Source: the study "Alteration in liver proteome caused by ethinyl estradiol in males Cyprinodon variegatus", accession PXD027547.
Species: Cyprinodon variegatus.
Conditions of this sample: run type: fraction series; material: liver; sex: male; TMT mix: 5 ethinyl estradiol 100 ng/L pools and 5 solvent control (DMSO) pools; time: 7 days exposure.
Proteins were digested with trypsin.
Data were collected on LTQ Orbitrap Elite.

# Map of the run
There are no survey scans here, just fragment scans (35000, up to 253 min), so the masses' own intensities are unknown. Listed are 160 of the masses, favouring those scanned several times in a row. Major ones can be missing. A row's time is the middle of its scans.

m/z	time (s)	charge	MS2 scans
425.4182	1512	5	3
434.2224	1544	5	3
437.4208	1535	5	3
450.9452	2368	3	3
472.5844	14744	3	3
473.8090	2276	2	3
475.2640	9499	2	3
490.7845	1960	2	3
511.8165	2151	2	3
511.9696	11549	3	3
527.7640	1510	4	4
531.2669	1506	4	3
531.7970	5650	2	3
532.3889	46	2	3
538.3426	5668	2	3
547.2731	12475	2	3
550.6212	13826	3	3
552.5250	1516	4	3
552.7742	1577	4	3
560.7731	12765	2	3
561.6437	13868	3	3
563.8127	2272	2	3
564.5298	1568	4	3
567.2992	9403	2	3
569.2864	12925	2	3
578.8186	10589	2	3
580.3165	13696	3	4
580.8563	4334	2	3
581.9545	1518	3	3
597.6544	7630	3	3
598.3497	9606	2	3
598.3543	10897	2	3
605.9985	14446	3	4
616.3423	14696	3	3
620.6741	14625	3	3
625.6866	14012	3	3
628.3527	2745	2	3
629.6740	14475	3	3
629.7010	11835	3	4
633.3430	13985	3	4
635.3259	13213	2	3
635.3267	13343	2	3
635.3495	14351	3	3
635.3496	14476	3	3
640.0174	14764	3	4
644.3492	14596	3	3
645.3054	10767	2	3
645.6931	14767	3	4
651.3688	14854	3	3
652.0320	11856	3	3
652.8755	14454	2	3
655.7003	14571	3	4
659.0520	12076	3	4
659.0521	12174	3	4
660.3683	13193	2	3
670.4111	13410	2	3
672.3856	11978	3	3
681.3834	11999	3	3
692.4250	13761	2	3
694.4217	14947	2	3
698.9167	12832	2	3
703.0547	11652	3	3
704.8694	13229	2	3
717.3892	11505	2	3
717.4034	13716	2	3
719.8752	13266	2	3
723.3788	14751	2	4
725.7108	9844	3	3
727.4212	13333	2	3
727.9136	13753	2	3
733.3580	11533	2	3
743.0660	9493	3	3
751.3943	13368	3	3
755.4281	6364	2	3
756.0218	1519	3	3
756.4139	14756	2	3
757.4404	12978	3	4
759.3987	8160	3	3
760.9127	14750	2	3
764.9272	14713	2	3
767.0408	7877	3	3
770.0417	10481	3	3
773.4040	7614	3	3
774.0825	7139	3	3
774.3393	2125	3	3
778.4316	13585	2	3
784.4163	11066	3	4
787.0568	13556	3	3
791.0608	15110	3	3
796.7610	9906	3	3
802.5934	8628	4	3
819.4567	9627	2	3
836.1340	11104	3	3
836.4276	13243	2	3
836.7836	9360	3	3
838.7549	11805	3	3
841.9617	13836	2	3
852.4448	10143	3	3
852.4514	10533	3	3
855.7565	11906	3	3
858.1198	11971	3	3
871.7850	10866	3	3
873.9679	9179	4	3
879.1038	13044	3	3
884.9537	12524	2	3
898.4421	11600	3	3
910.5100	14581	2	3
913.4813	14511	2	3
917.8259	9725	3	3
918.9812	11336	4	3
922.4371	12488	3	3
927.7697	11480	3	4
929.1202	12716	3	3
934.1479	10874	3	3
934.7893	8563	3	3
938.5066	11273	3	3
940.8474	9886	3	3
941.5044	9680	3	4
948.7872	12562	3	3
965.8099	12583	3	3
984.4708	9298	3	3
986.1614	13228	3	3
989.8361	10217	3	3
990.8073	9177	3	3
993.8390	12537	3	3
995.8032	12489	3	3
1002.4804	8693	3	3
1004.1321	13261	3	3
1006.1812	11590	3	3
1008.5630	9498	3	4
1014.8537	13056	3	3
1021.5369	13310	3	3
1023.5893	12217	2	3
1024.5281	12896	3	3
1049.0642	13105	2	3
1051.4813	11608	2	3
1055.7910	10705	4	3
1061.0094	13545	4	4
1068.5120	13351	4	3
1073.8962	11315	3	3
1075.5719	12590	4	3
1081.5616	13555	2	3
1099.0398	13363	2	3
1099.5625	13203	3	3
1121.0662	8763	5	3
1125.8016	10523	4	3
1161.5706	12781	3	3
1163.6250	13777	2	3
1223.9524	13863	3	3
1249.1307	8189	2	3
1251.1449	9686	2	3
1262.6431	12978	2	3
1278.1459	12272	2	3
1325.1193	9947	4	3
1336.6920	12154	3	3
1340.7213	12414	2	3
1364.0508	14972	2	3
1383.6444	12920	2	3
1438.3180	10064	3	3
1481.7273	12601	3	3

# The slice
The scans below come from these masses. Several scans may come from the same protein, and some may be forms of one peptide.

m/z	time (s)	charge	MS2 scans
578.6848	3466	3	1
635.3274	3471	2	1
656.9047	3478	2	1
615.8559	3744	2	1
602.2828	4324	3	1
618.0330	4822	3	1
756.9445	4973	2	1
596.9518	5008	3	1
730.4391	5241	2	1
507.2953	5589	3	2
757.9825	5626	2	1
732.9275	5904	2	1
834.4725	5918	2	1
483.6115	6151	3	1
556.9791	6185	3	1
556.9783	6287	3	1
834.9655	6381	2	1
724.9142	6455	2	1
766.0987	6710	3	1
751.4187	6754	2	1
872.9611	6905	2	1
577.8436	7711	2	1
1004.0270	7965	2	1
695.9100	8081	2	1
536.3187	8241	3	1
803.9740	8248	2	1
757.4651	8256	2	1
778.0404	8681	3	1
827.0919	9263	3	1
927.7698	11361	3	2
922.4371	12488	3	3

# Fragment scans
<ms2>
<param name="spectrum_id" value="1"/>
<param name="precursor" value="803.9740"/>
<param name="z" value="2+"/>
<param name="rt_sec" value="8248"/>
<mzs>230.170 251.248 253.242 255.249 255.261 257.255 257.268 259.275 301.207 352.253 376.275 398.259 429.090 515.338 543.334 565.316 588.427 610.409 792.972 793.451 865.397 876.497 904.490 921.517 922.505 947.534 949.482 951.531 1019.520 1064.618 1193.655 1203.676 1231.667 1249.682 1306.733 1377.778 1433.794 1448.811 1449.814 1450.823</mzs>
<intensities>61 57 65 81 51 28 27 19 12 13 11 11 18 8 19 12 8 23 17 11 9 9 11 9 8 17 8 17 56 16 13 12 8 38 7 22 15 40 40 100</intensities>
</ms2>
What it could be:
1) (+229.16)-ALELPEDVIK(+229.16) plus a sodium ion in place of a proton (+21.982 Da), site not determined [good, 90%]
Marked peaks: 230.17 -> tag ion; 301.21 -> b1; 376.28 -> y1; 515.34 -> a3; 543.33 -> b3; 588.43 -> y3; 951.53 -> y6; 1019.52 -> b7; 1064.62 -> y7; 1193.66 -> y8; 1203.68 -> a9; 1231.67 -> b9; 1306.73 -> y9

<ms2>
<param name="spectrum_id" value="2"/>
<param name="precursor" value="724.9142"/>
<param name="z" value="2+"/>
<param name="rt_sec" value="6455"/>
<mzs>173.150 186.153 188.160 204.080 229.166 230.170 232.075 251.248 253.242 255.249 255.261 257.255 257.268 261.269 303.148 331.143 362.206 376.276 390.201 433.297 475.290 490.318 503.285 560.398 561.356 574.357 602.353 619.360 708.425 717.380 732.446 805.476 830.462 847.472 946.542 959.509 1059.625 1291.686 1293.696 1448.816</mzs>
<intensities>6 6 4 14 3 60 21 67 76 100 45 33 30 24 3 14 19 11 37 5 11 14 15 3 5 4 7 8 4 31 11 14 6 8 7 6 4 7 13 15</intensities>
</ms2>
What it could be:
1) (+229.16)-C(+57.02)IVN(+0.98)LEGGK(+229.16) [firm, 99%]
Marked peaks: 230.17 -> tag ion; 362.21 -> a1; 376.28 -> y1; 390.20 -> b1; 433.30 -> y2; 475.29 -> a2; 490.32 -> y3; 503.29 -> b2; 574.36 -> a3; 602.35 -> b3; 619.36 -> y4; 717.38 -> b4; 732.45 -> y5; 830.46 -> b5; 847.47 -> y6; 946.54 -> y7; 959.51 -> b6; 1059.63 -> y8; 1448.82 -> prec

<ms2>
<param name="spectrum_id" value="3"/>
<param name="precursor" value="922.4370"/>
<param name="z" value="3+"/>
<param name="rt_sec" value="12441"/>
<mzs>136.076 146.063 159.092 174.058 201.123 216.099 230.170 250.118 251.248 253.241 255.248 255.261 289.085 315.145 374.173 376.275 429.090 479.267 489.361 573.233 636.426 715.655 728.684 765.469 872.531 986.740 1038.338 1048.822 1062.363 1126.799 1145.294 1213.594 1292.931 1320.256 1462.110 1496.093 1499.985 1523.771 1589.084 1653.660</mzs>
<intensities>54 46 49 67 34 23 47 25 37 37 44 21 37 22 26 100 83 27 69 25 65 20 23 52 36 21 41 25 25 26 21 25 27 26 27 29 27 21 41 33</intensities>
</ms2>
What it could be:
1) (+42.01)-MDLNGTWQVYSQENYEEFLK(+229.16) [good, 90%]
Marked peaks: 136.08 -> Imm-Y; 146.06 -> a1; 159.09 -> Imm-W; 174.06 -> b1; 230.17 -> tag ion; 289.09 -> b2; 374.17 -> a3; 376.28 -> y1; 489.36 -> y2; 573.23 -> b5; 636.43 -> y3; 765.47 -> y4

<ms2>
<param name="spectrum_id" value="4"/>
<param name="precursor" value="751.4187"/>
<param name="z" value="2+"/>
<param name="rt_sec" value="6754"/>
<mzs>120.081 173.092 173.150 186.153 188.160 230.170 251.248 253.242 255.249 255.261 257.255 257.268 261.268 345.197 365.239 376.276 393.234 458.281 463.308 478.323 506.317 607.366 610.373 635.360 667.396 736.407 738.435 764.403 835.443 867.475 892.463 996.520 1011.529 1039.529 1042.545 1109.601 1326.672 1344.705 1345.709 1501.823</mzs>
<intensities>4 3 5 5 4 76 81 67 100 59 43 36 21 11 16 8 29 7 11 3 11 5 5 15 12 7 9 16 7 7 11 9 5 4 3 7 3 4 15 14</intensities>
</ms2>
What it could be:
1) (+229.16)-YLEEAGFSK(+229.16) [firm, 99%]
Marked peaks: 120.08 -> Imm-F; 230.17 -> tag ion; 365.24 -> a1; 376.28 -> y1; 393.23 -> b1; 463.31 -> y2; 478.32 -> a2; 506.32 -> b2; 607.37 -> a3; 610.37 -> y3; 635.36 -> b3; 667.40 -> y4; 736.41 -> a4; 738.44 -> y5; 764.40 -> b4; 835.44 -> b5; 867.48 -> y6; 892.46 -> b6; 996.52 -> y7; 1011.53 -> a7; 1039.53 -> b7; 1109.60 -> y8; 1501.82 -> prec

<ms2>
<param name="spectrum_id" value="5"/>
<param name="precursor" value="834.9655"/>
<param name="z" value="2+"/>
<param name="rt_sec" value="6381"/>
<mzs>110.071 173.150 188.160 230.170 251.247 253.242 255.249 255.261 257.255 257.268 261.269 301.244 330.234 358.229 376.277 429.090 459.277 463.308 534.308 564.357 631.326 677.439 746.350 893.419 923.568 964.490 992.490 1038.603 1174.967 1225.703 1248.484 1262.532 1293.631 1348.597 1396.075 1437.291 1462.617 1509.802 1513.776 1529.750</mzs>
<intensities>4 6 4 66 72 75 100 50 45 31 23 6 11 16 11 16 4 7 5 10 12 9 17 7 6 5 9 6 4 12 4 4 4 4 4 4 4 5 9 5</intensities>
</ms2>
What it could be:
1) (+229.16)-QTGN(+0.98)DFVITSK(+229.16) [firm, 98%]
Marked peaks: 230.17 -> tag ion; 330.23 -> a1; 358.23 -> b1; 376.28 -> y1; 459.28 -> b2; 463.31 -> y2; 564.36 -> y3; 631.33 -> b4; 677.44 -> y4; 746.35 -> b5; 893.42 -> b6; 923.57 -> y6; 964.49 -> a7; 992.49 -> b7; 1038.60 -> y7

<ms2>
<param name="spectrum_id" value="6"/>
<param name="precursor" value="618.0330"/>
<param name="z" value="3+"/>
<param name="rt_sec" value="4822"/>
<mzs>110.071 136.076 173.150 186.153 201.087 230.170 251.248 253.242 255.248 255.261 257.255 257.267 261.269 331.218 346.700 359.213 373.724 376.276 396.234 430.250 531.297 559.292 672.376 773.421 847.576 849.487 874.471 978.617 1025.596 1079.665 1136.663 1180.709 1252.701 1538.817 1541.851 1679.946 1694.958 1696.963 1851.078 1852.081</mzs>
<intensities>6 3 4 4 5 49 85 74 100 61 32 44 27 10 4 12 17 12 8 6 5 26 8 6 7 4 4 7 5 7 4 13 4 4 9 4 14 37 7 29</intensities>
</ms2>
What it could be:
1) (+229.16)-EAEITTMGGK(+229.16)K(+229.16) [firm, 99%]
Marked peaks: 230.17 -> tag ion; 331.22 -> a1; 359.21 -> b1; 376.28 -> y1; 430.25 -> b2; 531.30 -> a3; 559.29 -> b3; 672.38 -> b4; 773.42 -> b5; 847.58 -> y4; 874.47 -> b6; 978.62 -> y5; 1079.67 -> y6; 1180.71 -> y7; 1852.08 -> prec

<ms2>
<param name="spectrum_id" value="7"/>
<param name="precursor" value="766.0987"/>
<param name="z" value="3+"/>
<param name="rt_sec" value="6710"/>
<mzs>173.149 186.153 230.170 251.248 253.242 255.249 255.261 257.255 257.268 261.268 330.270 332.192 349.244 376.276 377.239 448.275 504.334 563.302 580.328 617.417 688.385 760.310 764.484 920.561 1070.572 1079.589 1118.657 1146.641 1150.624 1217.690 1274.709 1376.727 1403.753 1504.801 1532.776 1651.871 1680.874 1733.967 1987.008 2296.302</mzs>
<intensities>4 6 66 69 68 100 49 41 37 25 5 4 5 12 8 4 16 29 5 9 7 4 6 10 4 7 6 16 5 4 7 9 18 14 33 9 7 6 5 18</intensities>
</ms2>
What it could be:
1) (+229.16)-FADK(+229.16)PEAGEEFIQK(+229.16) [firm, 99%]
Marked peaks: 230.17 -> tag ion; 349.24 -> a1; 376.28 -> y1; 377.24 -> b1; 448.28 -> b2; 504.33 -> y2; 563.30 -> b3; 617.42 -> y3; 764.48 -> y4; 920.56 -> b4; 1079.59 -> y7; 1118.66 -> a6; 1146.64 -> b6; 1150.62 -> y8; 1217.69 -> b7; 1274.71 -> b8; 1376.73 -> y10; 1403.75 -> b9; 1504.80 -> a10; 1532.78 -> b10; 1733.97 -> y11

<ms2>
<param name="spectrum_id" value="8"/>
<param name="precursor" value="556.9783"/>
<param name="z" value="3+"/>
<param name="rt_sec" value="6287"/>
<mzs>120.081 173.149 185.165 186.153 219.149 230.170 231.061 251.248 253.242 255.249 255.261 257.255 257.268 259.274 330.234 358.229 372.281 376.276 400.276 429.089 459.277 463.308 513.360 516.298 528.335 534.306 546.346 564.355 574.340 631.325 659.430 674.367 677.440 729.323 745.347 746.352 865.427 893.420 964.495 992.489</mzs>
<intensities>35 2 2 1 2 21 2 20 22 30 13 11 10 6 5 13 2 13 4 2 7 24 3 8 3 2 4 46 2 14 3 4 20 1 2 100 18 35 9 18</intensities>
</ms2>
Same neutral mass as scan 5, at another charge, but 2 min earlier. Shared peaks include that scan's b4, b5, b6, b7, y1, y2, y3 and y4.
What it could be:
1) (+229.16)-QTGN(+0.98)DFVITSK(+229.16) [firm, 99%]
Marked peaks: 120.08 -> Imm-F; 230.17 -> tag ion; 231.06 -> internal-N(+0.98)D; 330.23 -> a1; 358.23 -> b1; 376.28 -> y1; 459.28 -> b2; 463.31 -> y2; 516.30 -> b3; 546.35 -> y3-H2O; 564.36 -> y3; 631.33 -> b4; 659.43 -> y4-H2O; 677.44 -> y4; 729.32 -> b5-NH3; 746.35 -> b5; 865.43 -> a6; 893.42 -> b6; 964.50 -> a7; 992.49 -> b7

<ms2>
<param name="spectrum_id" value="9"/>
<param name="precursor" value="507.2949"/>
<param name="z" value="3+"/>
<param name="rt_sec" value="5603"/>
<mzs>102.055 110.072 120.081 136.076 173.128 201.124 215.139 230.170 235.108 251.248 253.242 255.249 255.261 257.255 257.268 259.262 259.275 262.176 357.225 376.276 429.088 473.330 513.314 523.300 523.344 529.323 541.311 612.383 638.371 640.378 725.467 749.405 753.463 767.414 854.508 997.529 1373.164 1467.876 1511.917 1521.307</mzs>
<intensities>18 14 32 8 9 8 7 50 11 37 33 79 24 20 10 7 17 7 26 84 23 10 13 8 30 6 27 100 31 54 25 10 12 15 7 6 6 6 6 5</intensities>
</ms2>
What it could be:
1) TVRPSVLEDFK(+229.16) [firm, 99%]
Marked peaks: 102.06 -> Imm-E; 120.08 -> Imm-F; 173.13 -> a2; 201.12 -> b2; 230.17 -> tag ion; 262.18 -> y2++; 357.23 -> b3; 376.28 -> y1; 513.31 -> a5; 523.30 -> b5-H2O; 523.34 -> y2; 541.31 -> b5; 612.38 -> a6; 638.37 -> y3; 640.38 -> b6; 725.47 -> a7; 749.41 -> y4-H2O; 753.46 -> b7; 767.41 -> y4; 997.53 -> b9

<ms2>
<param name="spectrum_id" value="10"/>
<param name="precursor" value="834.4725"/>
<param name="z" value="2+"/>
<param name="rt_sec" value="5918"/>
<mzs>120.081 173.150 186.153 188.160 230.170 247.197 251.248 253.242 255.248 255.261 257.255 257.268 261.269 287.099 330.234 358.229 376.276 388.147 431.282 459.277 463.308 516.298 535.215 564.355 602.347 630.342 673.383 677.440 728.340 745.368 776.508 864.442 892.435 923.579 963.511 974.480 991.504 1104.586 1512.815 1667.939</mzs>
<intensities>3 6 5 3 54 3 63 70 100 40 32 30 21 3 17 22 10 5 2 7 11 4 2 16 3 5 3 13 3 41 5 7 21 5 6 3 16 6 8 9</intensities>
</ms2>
Relative to scan 8, this peptide measures about 0.98 Da lighter. The peaks in common include that scan's b1, b2, b3, y1, y2, y3 and y4. Shifted by that mass: scan 8's b4 to 630.34, b5 to 745.37, b6 to 892.44, b7 to 991.50.
What it could be:
1) (+229.16)-QTGNDFVITSK(+229.16) [firm, 99%]
Marked peaks: 120.08 -> Imm-F; 230.17 -> tag ion; 287.10 -> internal-GND; 330.23 -> a1; 358.23 -> b1; 376.28 -> y1; 388.15 -> internal-TGND; 431.28 -> a2; 459.28 -> b2; 463.31 -> y2; 516.30 -> b3; 564.36 -> y3; 602.35 -> a4; 630.34 -> b4; 677.44 -> y4; 728.34 -> b5-NH3; 745.37 -> b5; 776.51 -> y5; 864.44 -> a6; 892.44 -> b6; 923.58 -> y6; 963.51 -> a7; 974.48 -> b7-NH3; 991.50 -> b7; 1104.59 -> b8; 1667.94 -> prec

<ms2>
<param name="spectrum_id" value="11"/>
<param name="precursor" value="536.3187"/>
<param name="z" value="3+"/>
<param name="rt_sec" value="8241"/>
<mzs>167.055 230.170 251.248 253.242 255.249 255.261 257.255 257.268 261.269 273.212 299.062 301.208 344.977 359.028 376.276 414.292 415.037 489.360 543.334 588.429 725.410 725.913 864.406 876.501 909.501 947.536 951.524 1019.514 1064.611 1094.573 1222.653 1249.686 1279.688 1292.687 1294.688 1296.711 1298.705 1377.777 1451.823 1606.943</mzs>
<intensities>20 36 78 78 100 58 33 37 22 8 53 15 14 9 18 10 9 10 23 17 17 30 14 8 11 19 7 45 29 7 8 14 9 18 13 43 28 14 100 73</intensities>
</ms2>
The same neutral mass as scan 1, in a different charge state and at about the same time. A modification may sit on another residue here, which would move the fragments between the two sites. The peaks in common include that scan's b1, b3, b7, y1, y3, y6 and y7.
What it could be:
1) (+229.16)-ALELPEDVIK(+229.16) and a sodium ion in place of a proton (+21.982 Da), position not fixed by the fragments [good, 90%]
Marked peaks: 230.17 -> tag ion; 273.21 -> a1; 301.21 -> b1; 376.28 -> y1; 414.29 -> b2; 489.36 -> y2; 543.33 -> b3; 588.43 -> y3; 951.52 -> y6; 1019.51 -> b7; 1064.61 -> y7; 1606.94 -> prec

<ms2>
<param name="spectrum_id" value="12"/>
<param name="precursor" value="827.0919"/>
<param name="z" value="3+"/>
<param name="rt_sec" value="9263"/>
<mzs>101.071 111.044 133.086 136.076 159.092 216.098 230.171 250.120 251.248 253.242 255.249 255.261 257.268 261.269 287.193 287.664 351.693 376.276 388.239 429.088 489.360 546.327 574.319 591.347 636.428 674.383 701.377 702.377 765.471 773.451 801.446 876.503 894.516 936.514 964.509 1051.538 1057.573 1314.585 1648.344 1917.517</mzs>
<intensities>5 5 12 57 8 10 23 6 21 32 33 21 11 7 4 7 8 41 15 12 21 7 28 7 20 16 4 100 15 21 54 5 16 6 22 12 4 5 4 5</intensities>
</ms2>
Against scan 3, this peptide measures about 286.04 Da lighter. The peaks in common include scan 3's y1, y2, y3 and y4. Shifted by that mass: that scan's b5 to 287.19 (b1 here).
What it could be:
1) (+229.16)-GTWQVYSQENYEEFLK(+229.16) [firm, 99%]
Marked peaks: 101.07 -> Imm-Q; 136.08 -> Imm-Y; 159.09 -> Imm-W; 216.10 -> internal-SQ; 230.17 -> tag ion; 287.19 -> b1; 376.28 -> y1; 388.24 -> b2; 489.36 -> y2; 546.33 -> a3; 574.32 -> b3; 636.43 -> y3; 674.38 -> a4; 702.38 -> b4; 765.47 -> y4; 773.45 -> a5; 801.45 -> b5; 876.50 -> y5-H2O; 894.52 -> y5; 936.51 -> a6; 964.51 -> b6; 1051.54 -> b7; 1057.57 -> y6

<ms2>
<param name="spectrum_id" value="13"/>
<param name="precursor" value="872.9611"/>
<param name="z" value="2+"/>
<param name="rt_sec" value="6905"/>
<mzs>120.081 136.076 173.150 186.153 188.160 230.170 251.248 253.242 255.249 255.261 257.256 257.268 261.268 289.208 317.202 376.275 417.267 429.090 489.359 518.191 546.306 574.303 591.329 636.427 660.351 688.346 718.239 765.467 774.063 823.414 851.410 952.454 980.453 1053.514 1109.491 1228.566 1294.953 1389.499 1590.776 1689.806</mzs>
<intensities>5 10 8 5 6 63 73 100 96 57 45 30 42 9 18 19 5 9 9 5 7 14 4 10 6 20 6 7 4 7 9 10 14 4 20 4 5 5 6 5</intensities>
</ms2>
Against scan 12, this peptide measures about 734.35 Da lighter. Shared peaks include that scan's y1, y2, y3 and y4.
What it could be:
1) (+229.16)-SQENYEEFLK(+229.16) [firm, 99%]
Marked peaks: 120.08 -> Imm-F; 136.08 -> Imm-Y; 230.17 -> tag ion; 289.21 -> a1; 317.20 -> b1; 376.28 -> y1; 417.27 -> a2; 489.36 -> y2; 546.31 -> a3; 574.30 -> b3; 636.43 -> y3; 660.35 -> a4; 688.35 -> b4; 765.47 -> y4; 823.41 -> a5; 851.41 -> b5; 952.45 -> a6; 980.45 -> b6; 1109.49 -> b7

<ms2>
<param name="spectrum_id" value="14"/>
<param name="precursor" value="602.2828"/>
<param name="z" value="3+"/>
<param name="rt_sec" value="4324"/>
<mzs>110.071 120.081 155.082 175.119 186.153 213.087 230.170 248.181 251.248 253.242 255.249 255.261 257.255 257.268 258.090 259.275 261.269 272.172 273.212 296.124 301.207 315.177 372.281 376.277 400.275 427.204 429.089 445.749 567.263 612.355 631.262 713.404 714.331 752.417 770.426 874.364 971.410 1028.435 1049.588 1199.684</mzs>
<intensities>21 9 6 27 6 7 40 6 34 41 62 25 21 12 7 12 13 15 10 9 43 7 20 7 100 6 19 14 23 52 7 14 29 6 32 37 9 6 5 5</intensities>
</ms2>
What it could be:
1) (+229.16)-AVPDTGPC(+57.02)FGM(+15.99)HDR [firm, 99%]
Marked peaks: 110.07 -> Imm-H; 120.08 -> Imm-F; 155.08 -> internal-GP; 175.12 -> y1; 213.09 -> internal-PD; 230.17 -> tag ion; 258.09 -> internal-PC(+57.02); 273.21 -> a1; 301.21 -> b1; 372.28 -> a2; 400.28 -> b2; 427.20 -> y3; 567.26 -> y5-CH4SO; 612.36 -> b4; 631.26 -> y5; 713.40 -> b5; 714.33 -> y6-CH4SO; 752.42 -> b6-H2O; 770.43 -> b6; 874.36 -> y7-CH4SO; 971.41 -> y8-CH4SO; 1028.44 -> y9-CH4SO

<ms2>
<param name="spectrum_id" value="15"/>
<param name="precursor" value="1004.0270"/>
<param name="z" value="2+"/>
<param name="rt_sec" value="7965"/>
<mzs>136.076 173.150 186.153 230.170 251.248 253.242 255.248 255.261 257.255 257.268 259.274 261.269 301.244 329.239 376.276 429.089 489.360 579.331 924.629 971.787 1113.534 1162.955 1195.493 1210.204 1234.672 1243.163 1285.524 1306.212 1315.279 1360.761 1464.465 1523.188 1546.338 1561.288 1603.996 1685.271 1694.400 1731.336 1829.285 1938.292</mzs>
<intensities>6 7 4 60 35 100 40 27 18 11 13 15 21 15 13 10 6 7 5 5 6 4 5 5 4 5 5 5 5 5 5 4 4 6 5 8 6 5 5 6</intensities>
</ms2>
Compared with scan 13, this peptide measures about 262.13 Da heavier. The peaks in common include scan 13's y1 and y2. Moved by the same mass: scan 13's b1 to 579.33 (b3 here), b5 to 1113.53 (b7 here).
What it could be:
1) (+229.16)-VYSQENYEEFLK(+229.16) [fair, 75%]
2) none of these [speculative, 25%]
Marked peaks: 136.08 -> Imm-Y; 230.17 -> tag ion; 301.24 -> a1; 329.24 -> b1; 376.28 -> y1; 489.36 -> y2; 579.33 -> b3; 1113.53 -> b7

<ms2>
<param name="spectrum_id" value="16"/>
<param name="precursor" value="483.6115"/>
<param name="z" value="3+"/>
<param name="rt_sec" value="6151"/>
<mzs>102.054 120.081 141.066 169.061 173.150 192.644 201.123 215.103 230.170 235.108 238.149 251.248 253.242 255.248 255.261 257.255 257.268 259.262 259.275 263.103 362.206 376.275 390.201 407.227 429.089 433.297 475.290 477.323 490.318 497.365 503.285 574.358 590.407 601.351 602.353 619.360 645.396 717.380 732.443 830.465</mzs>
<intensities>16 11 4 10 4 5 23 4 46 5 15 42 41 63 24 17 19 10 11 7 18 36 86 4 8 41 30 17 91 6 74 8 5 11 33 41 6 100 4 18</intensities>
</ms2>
Same neutral mass as scan 2, at another charge, but 5 min earlier. Recurring here: that scan's b3, b4, b5, y1, y2, y3, y4 and y5.
What it could be:
1) (+229.16)-C(+57.02)IVN(+0.98)LEGGK(+229.16) [firm, 99%]
Marked peaks: 102.05 -> Imm-E; 215.10 -> internal-VN(+0.98); 230.17 -> tag ion; 362.21 -> a1; 376.28 -> y1; 390.20 -> b1; 433.30 -> y2; 475.29 -> a2; 490.32 -> y3; 503.29 -> b2; 574.36 -> a3; 601.35 -> y4-H2O; 602.35 -> b3; 619.36 -> y4; 717.38 -> b4; 732.44 -> y5; 830.47 -> b5

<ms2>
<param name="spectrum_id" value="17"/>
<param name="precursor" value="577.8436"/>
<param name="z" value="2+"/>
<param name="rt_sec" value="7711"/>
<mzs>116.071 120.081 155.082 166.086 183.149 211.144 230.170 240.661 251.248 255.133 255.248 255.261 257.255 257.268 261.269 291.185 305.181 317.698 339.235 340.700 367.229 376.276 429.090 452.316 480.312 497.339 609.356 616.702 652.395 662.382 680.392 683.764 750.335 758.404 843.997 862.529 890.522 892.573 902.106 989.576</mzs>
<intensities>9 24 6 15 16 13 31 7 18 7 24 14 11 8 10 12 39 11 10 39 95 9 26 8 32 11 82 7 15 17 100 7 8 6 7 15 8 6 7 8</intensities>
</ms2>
What it could be:
1) (+229.16)-HIEAPLVF [firm, 99%]
Marked peaks: 120.08 -> Imm-F; 166.09 -> y1; 183.15 -> internal-PL-CO; 211.14 -> internal-PL; 230.17 -> tag ion; 339.24 -> a1; 340.70 -> b4++; 367.23 -> b1; 452.32 -> a2; 480.31 -> b2; 609.36 -> b3; 652.40 -> a4; 662.38 -> b4-H2O; 680.39 -> b4; 862.53 -> a6; 890.52 -> b6

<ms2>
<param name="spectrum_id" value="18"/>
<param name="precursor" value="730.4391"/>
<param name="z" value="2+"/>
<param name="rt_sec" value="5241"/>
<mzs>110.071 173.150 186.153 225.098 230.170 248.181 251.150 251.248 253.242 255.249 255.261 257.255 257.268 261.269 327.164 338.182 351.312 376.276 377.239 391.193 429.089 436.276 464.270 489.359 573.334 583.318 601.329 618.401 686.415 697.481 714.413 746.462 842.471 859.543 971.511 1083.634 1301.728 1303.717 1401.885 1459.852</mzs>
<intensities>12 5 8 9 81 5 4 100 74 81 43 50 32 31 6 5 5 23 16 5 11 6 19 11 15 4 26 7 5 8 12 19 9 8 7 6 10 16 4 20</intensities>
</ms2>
What it could be:
1) (+229.16)-FSHIQELK(+229.16) [firm, 99%]
Marked peaks: 110.07 -> Imm-H; 230.17 -> tag ion; 338.18 -> internal-SHI; 376.28 -> y1; 377.24 -> b1; 436.28 -> a2; 464.27 -> b2; 489.36 -> y2; 573.33 -> a3; 583.32 -> b3-H2O; 601.33 -> b3; 618.40 -> y3; 686.42 -> a4; 714.41 -> b4; 746.46 -> y4; 842.47 -> b5; 859.54 -> y5; 971.51 -> b6; 1083.63 -> y7

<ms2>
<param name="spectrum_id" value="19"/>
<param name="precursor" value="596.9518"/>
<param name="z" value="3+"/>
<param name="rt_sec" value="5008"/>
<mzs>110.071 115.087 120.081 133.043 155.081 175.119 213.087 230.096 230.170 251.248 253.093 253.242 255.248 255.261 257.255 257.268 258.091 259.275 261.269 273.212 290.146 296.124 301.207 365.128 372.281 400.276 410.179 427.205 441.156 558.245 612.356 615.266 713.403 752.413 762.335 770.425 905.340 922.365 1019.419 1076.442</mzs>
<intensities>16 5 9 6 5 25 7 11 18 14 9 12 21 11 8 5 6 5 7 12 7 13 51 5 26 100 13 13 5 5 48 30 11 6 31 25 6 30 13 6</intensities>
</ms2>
Relative to scan 14, the neutral mass is about 15.99 Da lighter. Recurring here: scan 14's b1, b2, b4, b5, b6, y1 and y3. Moved by the same mass: scan 14's y5 to 615.27.
What it could be:
1) (+229.16)-AVPDTGPC(+57.02)FGMHDR [firm, 99%]
Marked peaks: 110.07 -> Imm-H; 120.08 -> Imm-F; 133.04 -> Imm-C(cam); 155.08 -> internal-GP; 175.12 -> y1; 213.09 -> internal-PD; 230.10 -> internal-PC(+57.02)-CO; 230.17 -> tag ion; 253.09 -> internal-HD; 258.09 -> internal-PC(+57.02); 273.21 -> a1; 290.15 -> y2; 301.21 -> b1; 365.13 -> internal-C(+57.02)FG; 372.28 -> a2; 400.28 -> b2; 410.18 -> y3-NH3; 427.21 -> y3; 441.16 -> internal-GMHD; 558.25 -> y4; 612.36 -> b4; 615.27 -> y5; 713.40 -> b5; 752.41 -> b6-H2O; 762.34 -> y6; 770.43 -> b6; 905.34 -> y7-NH3; 922.37 -> y7; 1019.42 -> y8; 1076.44 -> y9

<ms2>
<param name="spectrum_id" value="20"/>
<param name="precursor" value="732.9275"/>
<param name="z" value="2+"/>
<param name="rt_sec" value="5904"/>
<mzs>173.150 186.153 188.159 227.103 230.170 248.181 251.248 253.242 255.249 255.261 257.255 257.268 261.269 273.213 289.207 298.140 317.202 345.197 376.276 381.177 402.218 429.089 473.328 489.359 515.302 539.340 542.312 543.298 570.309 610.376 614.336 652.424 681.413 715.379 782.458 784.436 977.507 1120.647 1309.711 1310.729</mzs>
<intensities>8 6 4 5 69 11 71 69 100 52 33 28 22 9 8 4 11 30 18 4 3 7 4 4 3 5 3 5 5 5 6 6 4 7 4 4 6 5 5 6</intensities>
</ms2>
What it could be:
1) (+229.16)-N(+0.98)GPALTAAYK(+229.16) [good, 90%]
Marked peaks: 230.17 -> tag ion; 317.20 -> a1; 345.20 -> b1; 376.28 -> y1; 402.22 -> b2; 539.34 -> y2; 542.31 -> a4; 570.31 -> b4; 610.38 -> y3; 681.41 -> y4; 782.46 -> y5; 784.44 -> b6; 1120.65 -> y9

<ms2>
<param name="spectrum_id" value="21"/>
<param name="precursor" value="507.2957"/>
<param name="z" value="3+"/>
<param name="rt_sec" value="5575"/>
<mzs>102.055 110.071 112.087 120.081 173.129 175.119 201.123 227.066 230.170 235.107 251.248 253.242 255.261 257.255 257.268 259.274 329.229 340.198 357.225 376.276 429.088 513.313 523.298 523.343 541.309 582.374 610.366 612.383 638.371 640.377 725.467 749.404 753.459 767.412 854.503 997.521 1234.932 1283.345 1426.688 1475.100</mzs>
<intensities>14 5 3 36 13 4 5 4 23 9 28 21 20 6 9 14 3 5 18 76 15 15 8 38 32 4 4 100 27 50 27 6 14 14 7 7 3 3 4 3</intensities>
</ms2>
The same precursor as scan 9 and at about the same time. Shared peaks include that scan's b3, b5, b6, b7, y1, y2, y3 and y4.
What it could be:
1) TVRPSVLEDFK(+229.16) [firm, 99%]
Marked peaks: 102.06 -> Imm-E; 112.09 -> Imm-R-NH3; 120.08 -> Imm-F; 173.13 -> a2; 201.12 -> b2; 230.17 -> tag ion; 329.23 -> a3; 340.20 -> b3-NH3; 357.23 -> b3; 376.28 -> y1; 513.31 -> a5; 523.30 -> b5-H2O; 523.34 -> y2; 541.31 -> b5; 612.38 -> a6; 638.37 -> y3; 640.38 -> b6; 725.47 -> a7; 749.40 -> y4-H2O; 753.46 -> b7; 767.41 -> y4

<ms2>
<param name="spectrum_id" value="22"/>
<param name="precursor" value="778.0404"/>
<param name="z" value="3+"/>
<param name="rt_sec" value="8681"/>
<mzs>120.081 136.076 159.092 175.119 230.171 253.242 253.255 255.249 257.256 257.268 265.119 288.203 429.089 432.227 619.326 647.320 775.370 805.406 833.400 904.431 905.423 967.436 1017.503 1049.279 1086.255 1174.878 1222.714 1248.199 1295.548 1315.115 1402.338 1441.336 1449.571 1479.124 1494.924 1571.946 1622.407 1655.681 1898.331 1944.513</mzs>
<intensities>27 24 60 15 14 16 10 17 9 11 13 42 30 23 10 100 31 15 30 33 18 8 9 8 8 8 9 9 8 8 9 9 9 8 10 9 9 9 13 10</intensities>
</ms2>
What it could be:
1) (+229.16)-SDTNWALFTYEGNSNDIR [good, 90%]
Marked peaks: 120.08 -> Imm-F; 136.08 -> Imm-Y; 159.09 -> Imm-W; 175.12 -> y1; 230.17 -> tag ion; 265.12 -> internal-TY; 288.20 -> y2; 432.23 -> b2; 619.33 -> a4; 647.32 -> b4; 775.37 -> y7; 805.41 -> a5; 833.40 -> b5; 904.43 -> b6

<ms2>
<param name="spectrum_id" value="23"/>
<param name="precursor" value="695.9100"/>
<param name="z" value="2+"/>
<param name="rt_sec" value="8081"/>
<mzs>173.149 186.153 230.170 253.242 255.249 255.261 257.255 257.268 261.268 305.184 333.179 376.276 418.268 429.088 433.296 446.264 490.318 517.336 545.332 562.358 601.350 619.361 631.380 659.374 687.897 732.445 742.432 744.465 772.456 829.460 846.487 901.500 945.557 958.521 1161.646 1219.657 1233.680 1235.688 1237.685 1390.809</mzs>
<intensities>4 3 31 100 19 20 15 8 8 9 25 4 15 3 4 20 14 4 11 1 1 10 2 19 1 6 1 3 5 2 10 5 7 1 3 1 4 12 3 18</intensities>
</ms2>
Compared with scan 16, the neutral mass is about 58.01 Da lighter. Shared peaks include that scan's y1, y2, y3, y4 and y5. Shifted by that mass: scan 16's b4 to 659.37, b5 to 772.46.
What it could be:
1) (+229.16)-CIVNLEGGK(+229.16) [firm, 99%]
Marked peaks: 230.17 -> tag ion; 305.18 -> a1; 333.18 -> b1; 376.28 -> y1; 418.27 -> a2; 433.30 -> y2; 446.26 -> b2; 490.32 -> y3; 517.34 -> a3; 545.33 -> b3; 601.35 -> y4-H2O; 619.36 -> y4; 631.38 -> a4; 659.37 -> b4; 732.45 -> y5; 744.47 -> a5; 772.46 -> b5; 829.46 -> y6-NH3; 846.49 -> y6; 901.50 -> b6; 945.56 -> y7; 958.52 -> b7; 1390.81 -> prec

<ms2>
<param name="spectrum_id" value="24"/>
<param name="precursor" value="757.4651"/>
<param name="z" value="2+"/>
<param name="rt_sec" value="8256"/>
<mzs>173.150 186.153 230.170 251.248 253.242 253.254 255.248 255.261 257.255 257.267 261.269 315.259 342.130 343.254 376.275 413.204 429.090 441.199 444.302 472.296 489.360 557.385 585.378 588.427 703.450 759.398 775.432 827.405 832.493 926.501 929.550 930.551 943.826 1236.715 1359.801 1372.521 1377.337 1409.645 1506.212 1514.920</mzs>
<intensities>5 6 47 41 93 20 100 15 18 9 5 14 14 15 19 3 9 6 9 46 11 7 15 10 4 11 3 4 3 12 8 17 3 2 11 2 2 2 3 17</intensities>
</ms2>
Against scan 1, the neutral mass is about 93.02 Da lighter. Shared peaks include that scan's y1 and y3. Moved by the same mass: that scan's b7 to 926.50 (b6 here).
What it could be:
1) (+229.16)-LELPEDVIK(+229.16) [firm, 99%]
Marked peaks: 230.17 -> tag ion; 315.26 -> a1; 342.13 -> internal-PED; 343.25 -> b1; 376.28 -> y1; 441.20 -> internal-PEDV; 444.30 -> a2; 472.30 -> b2; 489.36 -> y2; 557.39 -> a3; 585.38 -> b3; 588.43 -> y3; 703.45 -> y4; 832.49 -> y5; 926.50 -> b6; 929.55 -> y6

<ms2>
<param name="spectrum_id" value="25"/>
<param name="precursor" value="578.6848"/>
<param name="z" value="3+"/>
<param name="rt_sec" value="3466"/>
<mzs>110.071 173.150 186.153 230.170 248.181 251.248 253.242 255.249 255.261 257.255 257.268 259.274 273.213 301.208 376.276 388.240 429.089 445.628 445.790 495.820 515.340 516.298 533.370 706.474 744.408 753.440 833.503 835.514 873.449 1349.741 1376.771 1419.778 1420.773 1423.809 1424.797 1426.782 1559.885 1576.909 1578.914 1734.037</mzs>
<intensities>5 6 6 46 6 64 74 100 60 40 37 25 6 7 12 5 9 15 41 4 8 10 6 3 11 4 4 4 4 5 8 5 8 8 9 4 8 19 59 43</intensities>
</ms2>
What it could be:
1) (+229.16)-ASQIDEQK(+229.16)K(+229.16) [good, 90%]
Marked peaks: 230.17 -> tag ion; 273.21 -> a1; 301.21 -> b1; 376.28 -> y1; 388.24 -> b2; 495.82 -> y4++; 516.30 -> b3; 744.41 -> b5; 873.45 -> b6; 1734.04 -> prec

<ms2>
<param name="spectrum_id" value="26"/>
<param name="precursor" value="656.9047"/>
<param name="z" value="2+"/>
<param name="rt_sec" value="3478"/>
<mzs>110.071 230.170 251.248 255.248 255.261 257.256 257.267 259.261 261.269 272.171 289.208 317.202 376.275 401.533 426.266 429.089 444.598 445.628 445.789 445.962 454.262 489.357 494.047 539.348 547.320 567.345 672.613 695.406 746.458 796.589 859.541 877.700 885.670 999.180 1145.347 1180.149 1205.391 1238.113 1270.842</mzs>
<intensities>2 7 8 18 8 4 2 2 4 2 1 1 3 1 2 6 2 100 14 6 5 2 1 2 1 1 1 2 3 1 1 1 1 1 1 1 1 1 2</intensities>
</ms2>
Compared with scan 18, the neutral mass is about 147.07 Da lighter. Shared peaks include that scan's y1, y2, y4 and y5. Shifted by that mass: that scan's b2 to 317.20 (b1 here), b3 to 454.26 (b2 here), b4 to 567.35 (b3 here), b5 to 695.41 (b4 here).
What it could be:
1) (+229.16)-SHIQELK(+229.16) [good, 85%]
2) none of these [speculative, 15%]
Marked peaks: 110.07 -> Imm-H; 230.17 -> tag ion; 289.21 -> a1; 317.20 -> b1; 376.28 -> y1; 426.27 -> a2; 454.26 -> b2; 489.36 -> y2; 539.35 -> a3; 567.35 -> b3; 695.41 -> b4; 746.46 -> y4; 859.54 -> y5

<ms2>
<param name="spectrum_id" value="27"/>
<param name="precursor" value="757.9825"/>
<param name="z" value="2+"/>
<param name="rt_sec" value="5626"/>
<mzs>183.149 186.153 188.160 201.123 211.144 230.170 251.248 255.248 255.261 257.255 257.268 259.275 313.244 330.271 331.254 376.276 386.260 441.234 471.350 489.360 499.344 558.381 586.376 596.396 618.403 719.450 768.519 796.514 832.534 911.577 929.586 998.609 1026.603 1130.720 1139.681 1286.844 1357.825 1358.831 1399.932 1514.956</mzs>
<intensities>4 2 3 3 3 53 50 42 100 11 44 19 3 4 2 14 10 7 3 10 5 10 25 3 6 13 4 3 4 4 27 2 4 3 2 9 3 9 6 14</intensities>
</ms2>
What it could be:
1) DIK(+229.16)PITEIK(+229.16) [firm, 99%]
Marked peaks: 201.12 -> a2; 230.17 -> tag ion; 376.28 -> y1; 441.23 -> internal-PITE; 471.35 -> y2-H2O; 489.36 -> y2; 558.38 -> a3; 586.38 -> b3; 618.40 -> y3; 719.45 -> y4; 768.52 -> a5; 796.51 -> b5; 832.53 -> y5; 911.58 -> y6-H2O; 929.59 -> y6; 998.61 -> a7; 1026.60 -> b7; 1139.68 -> b8; 1286.84 -> y7; 1399.93 -> y8; 1514.96 -> prec

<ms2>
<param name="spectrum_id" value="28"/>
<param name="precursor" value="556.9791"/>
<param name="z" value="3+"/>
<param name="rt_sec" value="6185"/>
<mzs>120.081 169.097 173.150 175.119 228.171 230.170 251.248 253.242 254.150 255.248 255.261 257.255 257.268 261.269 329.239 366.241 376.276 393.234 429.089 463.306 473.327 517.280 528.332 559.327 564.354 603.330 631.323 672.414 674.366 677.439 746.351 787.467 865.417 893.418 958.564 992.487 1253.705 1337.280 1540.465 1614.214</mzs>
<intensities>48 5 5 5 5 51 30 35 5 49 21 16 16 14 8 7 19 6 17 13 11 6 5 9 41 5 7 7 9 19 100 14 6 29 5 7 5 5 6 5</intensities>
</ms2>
The same neutral mass as scan 5, in a different charge state, but 3 min earlier. A modification may sit on another residue here, which would move the fragments between the two sites. The peaks in common include that scan's b4, b5, b6, b7, y1, y2, y3 and y4.
What it could be:
1) (+229.16)-Q(+0.98)TGNDFVITSK(+229.16) [tentative, 55%]
2) (+229.16)-QTGN(+0.98)DFVITSK(+229.16) [tentative, 40%]
Marked peaks (first sequence): 120.08 -> Imm-F; 230.17 -> tag ion; 376.28 -> y1; 463.31 -> y2; 517.28 -> b3; 564.35 -> y3; 603.33 -> a4; 631.32 -> b4; 677.44 -> y4; 746.35 -> b5; 893.42 -> b6; 992.49 -> b7

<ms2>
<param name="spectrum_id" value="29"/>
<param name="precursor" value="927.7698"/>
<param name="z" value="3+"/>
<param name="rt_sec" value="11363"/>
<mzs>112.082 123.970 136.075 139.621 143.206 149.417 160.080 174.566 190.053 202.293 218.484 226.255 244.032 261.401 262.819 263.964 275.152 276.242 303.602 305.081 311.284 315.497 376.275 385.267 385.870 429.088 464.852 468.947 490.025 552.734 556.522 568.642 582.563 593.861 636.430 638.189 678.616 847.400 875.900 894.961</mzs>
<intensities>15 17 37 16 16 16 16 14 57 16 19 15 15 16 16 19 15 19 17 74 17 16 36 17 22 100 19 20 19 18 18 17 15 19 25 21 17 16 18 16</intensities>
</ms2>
Compared with scan 3, the neutral mass is about 16.00 Da heavier. The peaks in common include scan 3's y1 and y3. Moved by the same mass: scan 3's b1 to 190.05, b2 to 305.08.
What it could be:
1) (+42.01)-M(+15.99)DLNGTWQVYSQENYEEFLK(+229.16) [tentative, 60%]
2) none of these [tentative, 40%]
Marked peaks: 136.08 -> Imm-Y; 190.05 -> b1; 305.08 -> b2; 376.28 -> y1; 636.43 -> y3

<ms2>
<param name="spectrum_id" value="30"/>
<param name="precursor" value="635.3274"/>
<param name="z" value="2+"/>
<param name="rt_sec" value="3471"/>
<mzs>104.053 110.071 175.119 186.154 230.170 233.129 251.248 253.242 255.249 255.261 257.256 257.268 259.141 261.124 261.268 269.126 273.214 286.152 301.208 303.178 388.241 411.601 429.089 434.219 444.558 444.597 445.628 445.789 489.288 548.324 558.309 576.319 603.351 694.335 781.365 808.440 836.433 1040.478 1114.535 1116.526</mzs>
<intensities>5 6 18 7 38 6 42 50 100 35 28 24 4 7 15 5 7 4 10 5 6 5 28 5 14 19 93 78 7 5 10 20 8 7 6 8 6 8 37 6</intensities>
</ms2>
What it could be:
1) (+229.16)-ASTSPYMQR [good, 90%]
Marked peaks: 104.05 -> Imm-M; 175.12 -> y1; 230.17 -> tag ion; 273.21 -> a1; 286.15 -> y2-NH3; 301.21 -> b1; 303.18 -> y2; 388.24 -> b2; 434.22 -> y3; 489.29 -> b3; 548.32 -> a4; 558.31 -> b4-H2O; 576.32 -> b4; 694.34 -> y5; 781.37 -> y6; 808.44 -> a6; 836.43 -> b6

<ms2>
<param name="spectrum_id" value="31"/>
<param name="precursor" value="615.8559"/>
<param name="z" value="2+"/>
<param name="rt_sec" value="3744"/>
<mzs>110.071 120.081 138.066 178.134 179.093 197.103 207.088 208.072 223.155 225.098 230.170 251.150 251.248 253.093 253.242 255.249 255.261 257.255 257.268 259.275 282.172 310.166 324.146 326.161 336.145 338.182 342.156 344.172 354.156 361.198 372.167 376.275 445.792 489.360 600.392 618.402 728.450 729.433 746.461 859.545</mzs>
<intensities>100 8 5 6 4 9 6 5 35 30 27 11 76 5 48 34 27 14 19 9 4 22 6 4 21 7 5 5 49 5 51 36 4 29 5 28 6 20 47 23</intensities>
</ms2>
Against scan 18, the neutral mass is about 229.17 Da lighter. The peaks in common include scan 18's y1, y2, y3, y4 and y5. Moved by the same mass: that scan's b3 to 372.17.
What it could be:
1) FSHIQELK(+229.16) [firm, 99%]
Marked peaks: 110.07 -> Imm-H; 120.08 -> Imm-F; 197.10 -> internal-SH-CO; 207.09 -> internal-SH-H2O; 223.16 -> internal-HI-CO; 225.10 -> internal-SH; 230.17 -> tag ion; 251.15 -> internal-HI; 338.18 -> internal-SHI; 344.17 -> a3; 354.16 -> b3-H2O; 372.17 -> b3; 376.28 -> y1; 489.36 -> y2; 600.39 -> y3-H2O; 618.40 -> y3; 728.45 -> y4-H2O; 729.43 -> y4-NH3; 746.46 -> y4; 859.55 -> y5

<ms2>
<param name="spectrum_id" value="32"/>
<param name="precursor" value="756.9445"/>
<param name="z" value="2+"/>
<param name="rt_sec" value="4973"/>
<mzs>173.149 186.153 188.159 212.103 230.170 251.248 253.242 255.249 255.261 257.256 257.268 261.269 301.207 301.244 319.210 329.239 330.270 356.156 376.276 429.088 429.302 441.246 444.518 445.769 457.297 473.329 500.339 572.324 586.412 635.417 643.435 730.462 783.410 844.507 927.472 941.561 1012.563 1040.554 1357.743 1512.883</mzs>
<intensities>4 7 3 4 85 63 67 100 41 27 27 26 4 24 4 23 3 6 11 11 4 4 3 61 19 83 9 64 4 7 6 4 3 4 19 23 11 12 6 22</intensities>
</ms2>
What it could be:
1) (+229.16)-VQDPNSGLPK(+229.16) [firm, 99%]
Marked peaks: 230.17 -> tag ion; 301.24 -> a1; 329.24 -> b1; 356.16 -> internal-PNSG; 376.28 -> y1; 429.30 -> a2; 457.30 -> b2; 473.33 -> y2; 572.32 -> b3; 586.41 -> y3; 643.44 -> y4; 730.46 -> y5; 844.51 -> y6; 927.47 -> b7; 941.56 -> y7; 1012.56 -> a8; 1040.55 -> b8; 1512.88 -> prec

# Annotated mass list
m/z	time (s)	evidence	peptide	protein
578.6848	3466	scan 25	(+229.16)-ASQIDEQK(+229.16)K(+229.16)	Drebrin-like b (A0A3Q2EGE7)
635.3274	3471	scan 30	(+229.16)-ASTSPYMQR	Protein AMBP (A0A3Q2E1V6)
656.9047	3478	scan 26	(+229.16)-SHIQELK(+229.16)	Fatty acid-binding protein, liver-type (A0A3Q2GN34)
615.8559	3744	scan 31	FSHIQELK(+229.16)	Fatty acid-binding protein, liver-type (A0A3Q2GN34)
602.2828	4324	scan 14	(+229.16)-AVPDTGPC(+57.02)FGM(+15.99)HDR	Protein AMBP (A0A3Q2E1V6)
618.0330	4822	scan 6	(+229.16)-EAEITTMGGK(+229.16)K(+229.16)	Fatty acid-binding protein, liver-type (A0A3Q2GN34)
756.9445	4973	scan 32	(+229.16)-VQDPNSGLPK(+229.16)	Drebrin-like b (A0A3Q2EGE7)
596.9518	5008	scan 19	(+229.16)-AVPDTGPC(+57.02)FGMHDR	Protein AMBP (A0A3Q2E1V6)
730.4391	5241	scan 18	(+229.16)-FSHIQELK(+229.16)	Fatty acid-binding protein, liver-type (A0A3Q2GN34)
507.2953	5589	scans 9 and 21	TVRPSVLEDFK(+229.16)	Protein AMBP (A0A3Q2E1V6)
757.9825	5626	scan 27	DIK(+229.16)PITEIK(+229.16)	Fatty acid-binding protein, liver-type (A0A3Q2GN34)
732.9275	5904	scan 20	(+229.16)-N(+0.98)GPALTAAYK(+229.16)	Drebrin-like b (A0A3Q2EGE7)
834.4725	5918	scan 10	(+229.16)-QTGNDFVITSK(+229.16)	Fatty acid-binding protein, liver-type (A0A3Q2GN34)
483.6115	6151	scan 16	(+229.16)-C(+57.02)IVN(+0.98)LEGGK(+229.16)	Fatty acid-binding protein, liver-type (A0A3Q2GN34)
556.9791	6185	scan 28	(+229.16)-Q(+0.98)TGNDFVITSK(+229.16) (site uncertain)	Fatty acid-binding protein, liver-type (A0A3Q2GN34)
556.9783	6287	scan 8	(+229.16)-QTGN(+0.98)DFVITSK(+229.16)	Fatty acid-binding protein, liver-type (A0A3Q2GN34)
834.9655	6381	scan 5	(+229.16)-QTGN(+0.98)DFVITSK(+229.16)	Fatty acid-binding protein, liver-type (A0A3Q2GN34)
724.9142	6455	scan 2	(+229.16)-C(+57.02)IVN(+0.98)LEGGK(+229.16)	Fatty acid-binding protein, liver-type (A0A3Q2GN34)
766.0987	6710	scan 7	(+229.16)-FADK(+229.16)PEAGEEFIQK(+229.16)	Hydroxyacyl-coenzyme A dehydrogenase, mitochondrial (A0A3Q2DM26)
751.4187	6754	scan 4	(+229.16)-YLEEAGFSK(+229.16)	Thiol methyltransferase 1A (A0A3Q2DLE0)
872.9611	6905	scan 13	(+229.16)-SQENYEEFLK(+229.16)	Fatty acid-binding protein, liver-type (A0A3Q2GN34)
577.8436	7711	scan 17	(+229.16)-HIEAPLVF	Thiol methyltransferase 1A (A0A3Q2DLE0)
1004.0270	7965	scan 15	(+229.16)-VYSQENYEEFLK(+229.16) (uncertain)	Fatty acid-binding protein, liver-type (A0A3Q2GN34), if the peptide is right
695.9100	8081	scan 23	(+229.16)-CIVNLEGGK(+229.16)	Fatty acid-binding protein, liver-type (A0A3Q2GN34)
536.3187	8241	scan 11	(+229.16)-ALELPEDVIK(+229.16) with a sodium ion in place of a proton (+21.982 Da) (unlocalised)	Fatty acid-binding protein, liver-type (A0A3Q2GN34)
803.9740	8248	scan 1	(+229.16)-ALELPEDVIK(+229.16), carrying a sodium ion in place of a proton (+21.982 Da) at an undetermined site	Fatty acid-binding protein, liver-type (A0A3Q2GN34)
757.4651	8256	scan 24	(+229.16)-LELPEDVIK(+229.16)	Fatty acid-binding protein, liver-type (A0A3Q2GN34)
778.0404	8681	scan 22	(+229.16)-SDTNWALFTYEGNSNDIR	Drebrin-like b (A0A3Q2EGE7)
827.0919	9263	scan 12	(+229.16)-GTWQVYSQENYEEFLK(+229.16)	Fatty acid-binding protein, liver-type (A0A3Q2GN34)
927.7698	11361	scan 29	(+42.01)-M(+15.99)DLNGTWQVYSQENYEEFLK(+229.16) (uncertain)	Fatty acid-binding protein, liver-type (A0A3Q2GN34), if the peptide is right
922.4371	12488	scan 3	(+42.01)-MDLNGTWQVYSQENYEEFLK(+229.16)	Fatty acid-binding protein, liver-type (A0A3Q2GN34)

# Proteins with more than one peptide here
- Scans 1, 2, 3, 5, 6, 8, 10, 11, 12, 13, 16, 18, 23, 24, 26, 27, 28 and 31: 11 peptides of Fatty acid-binding protein, liver-type (A0A3Q2GN34). These scans cover residues 1-30, 34-53, 68-78, 81-89 and 97-104 of its 126 residues. Scans 15 and 29 may belong here too.
- Scans 4 and 17: 2 peptides of Thiol methyltransferase 1A (A0A3Q2DLE0). These scans cover residues 210-218 and 223-230 of its 242 residues.
- Scans 9, 14, 19, 21 and 30: 3 peptides of Protein AMBP (A0A3Q2E1V6). These scans cover residues 51-59, 157-167 and 238-251 of its 354 residues.
- Scans 20, 22, 25 and 32: 4 peptides of Drebrin-like b (A0A3Q2EGE7). These scans cover residues 8-17, 24-41, 69-78 and 229-237 of its 477 residues.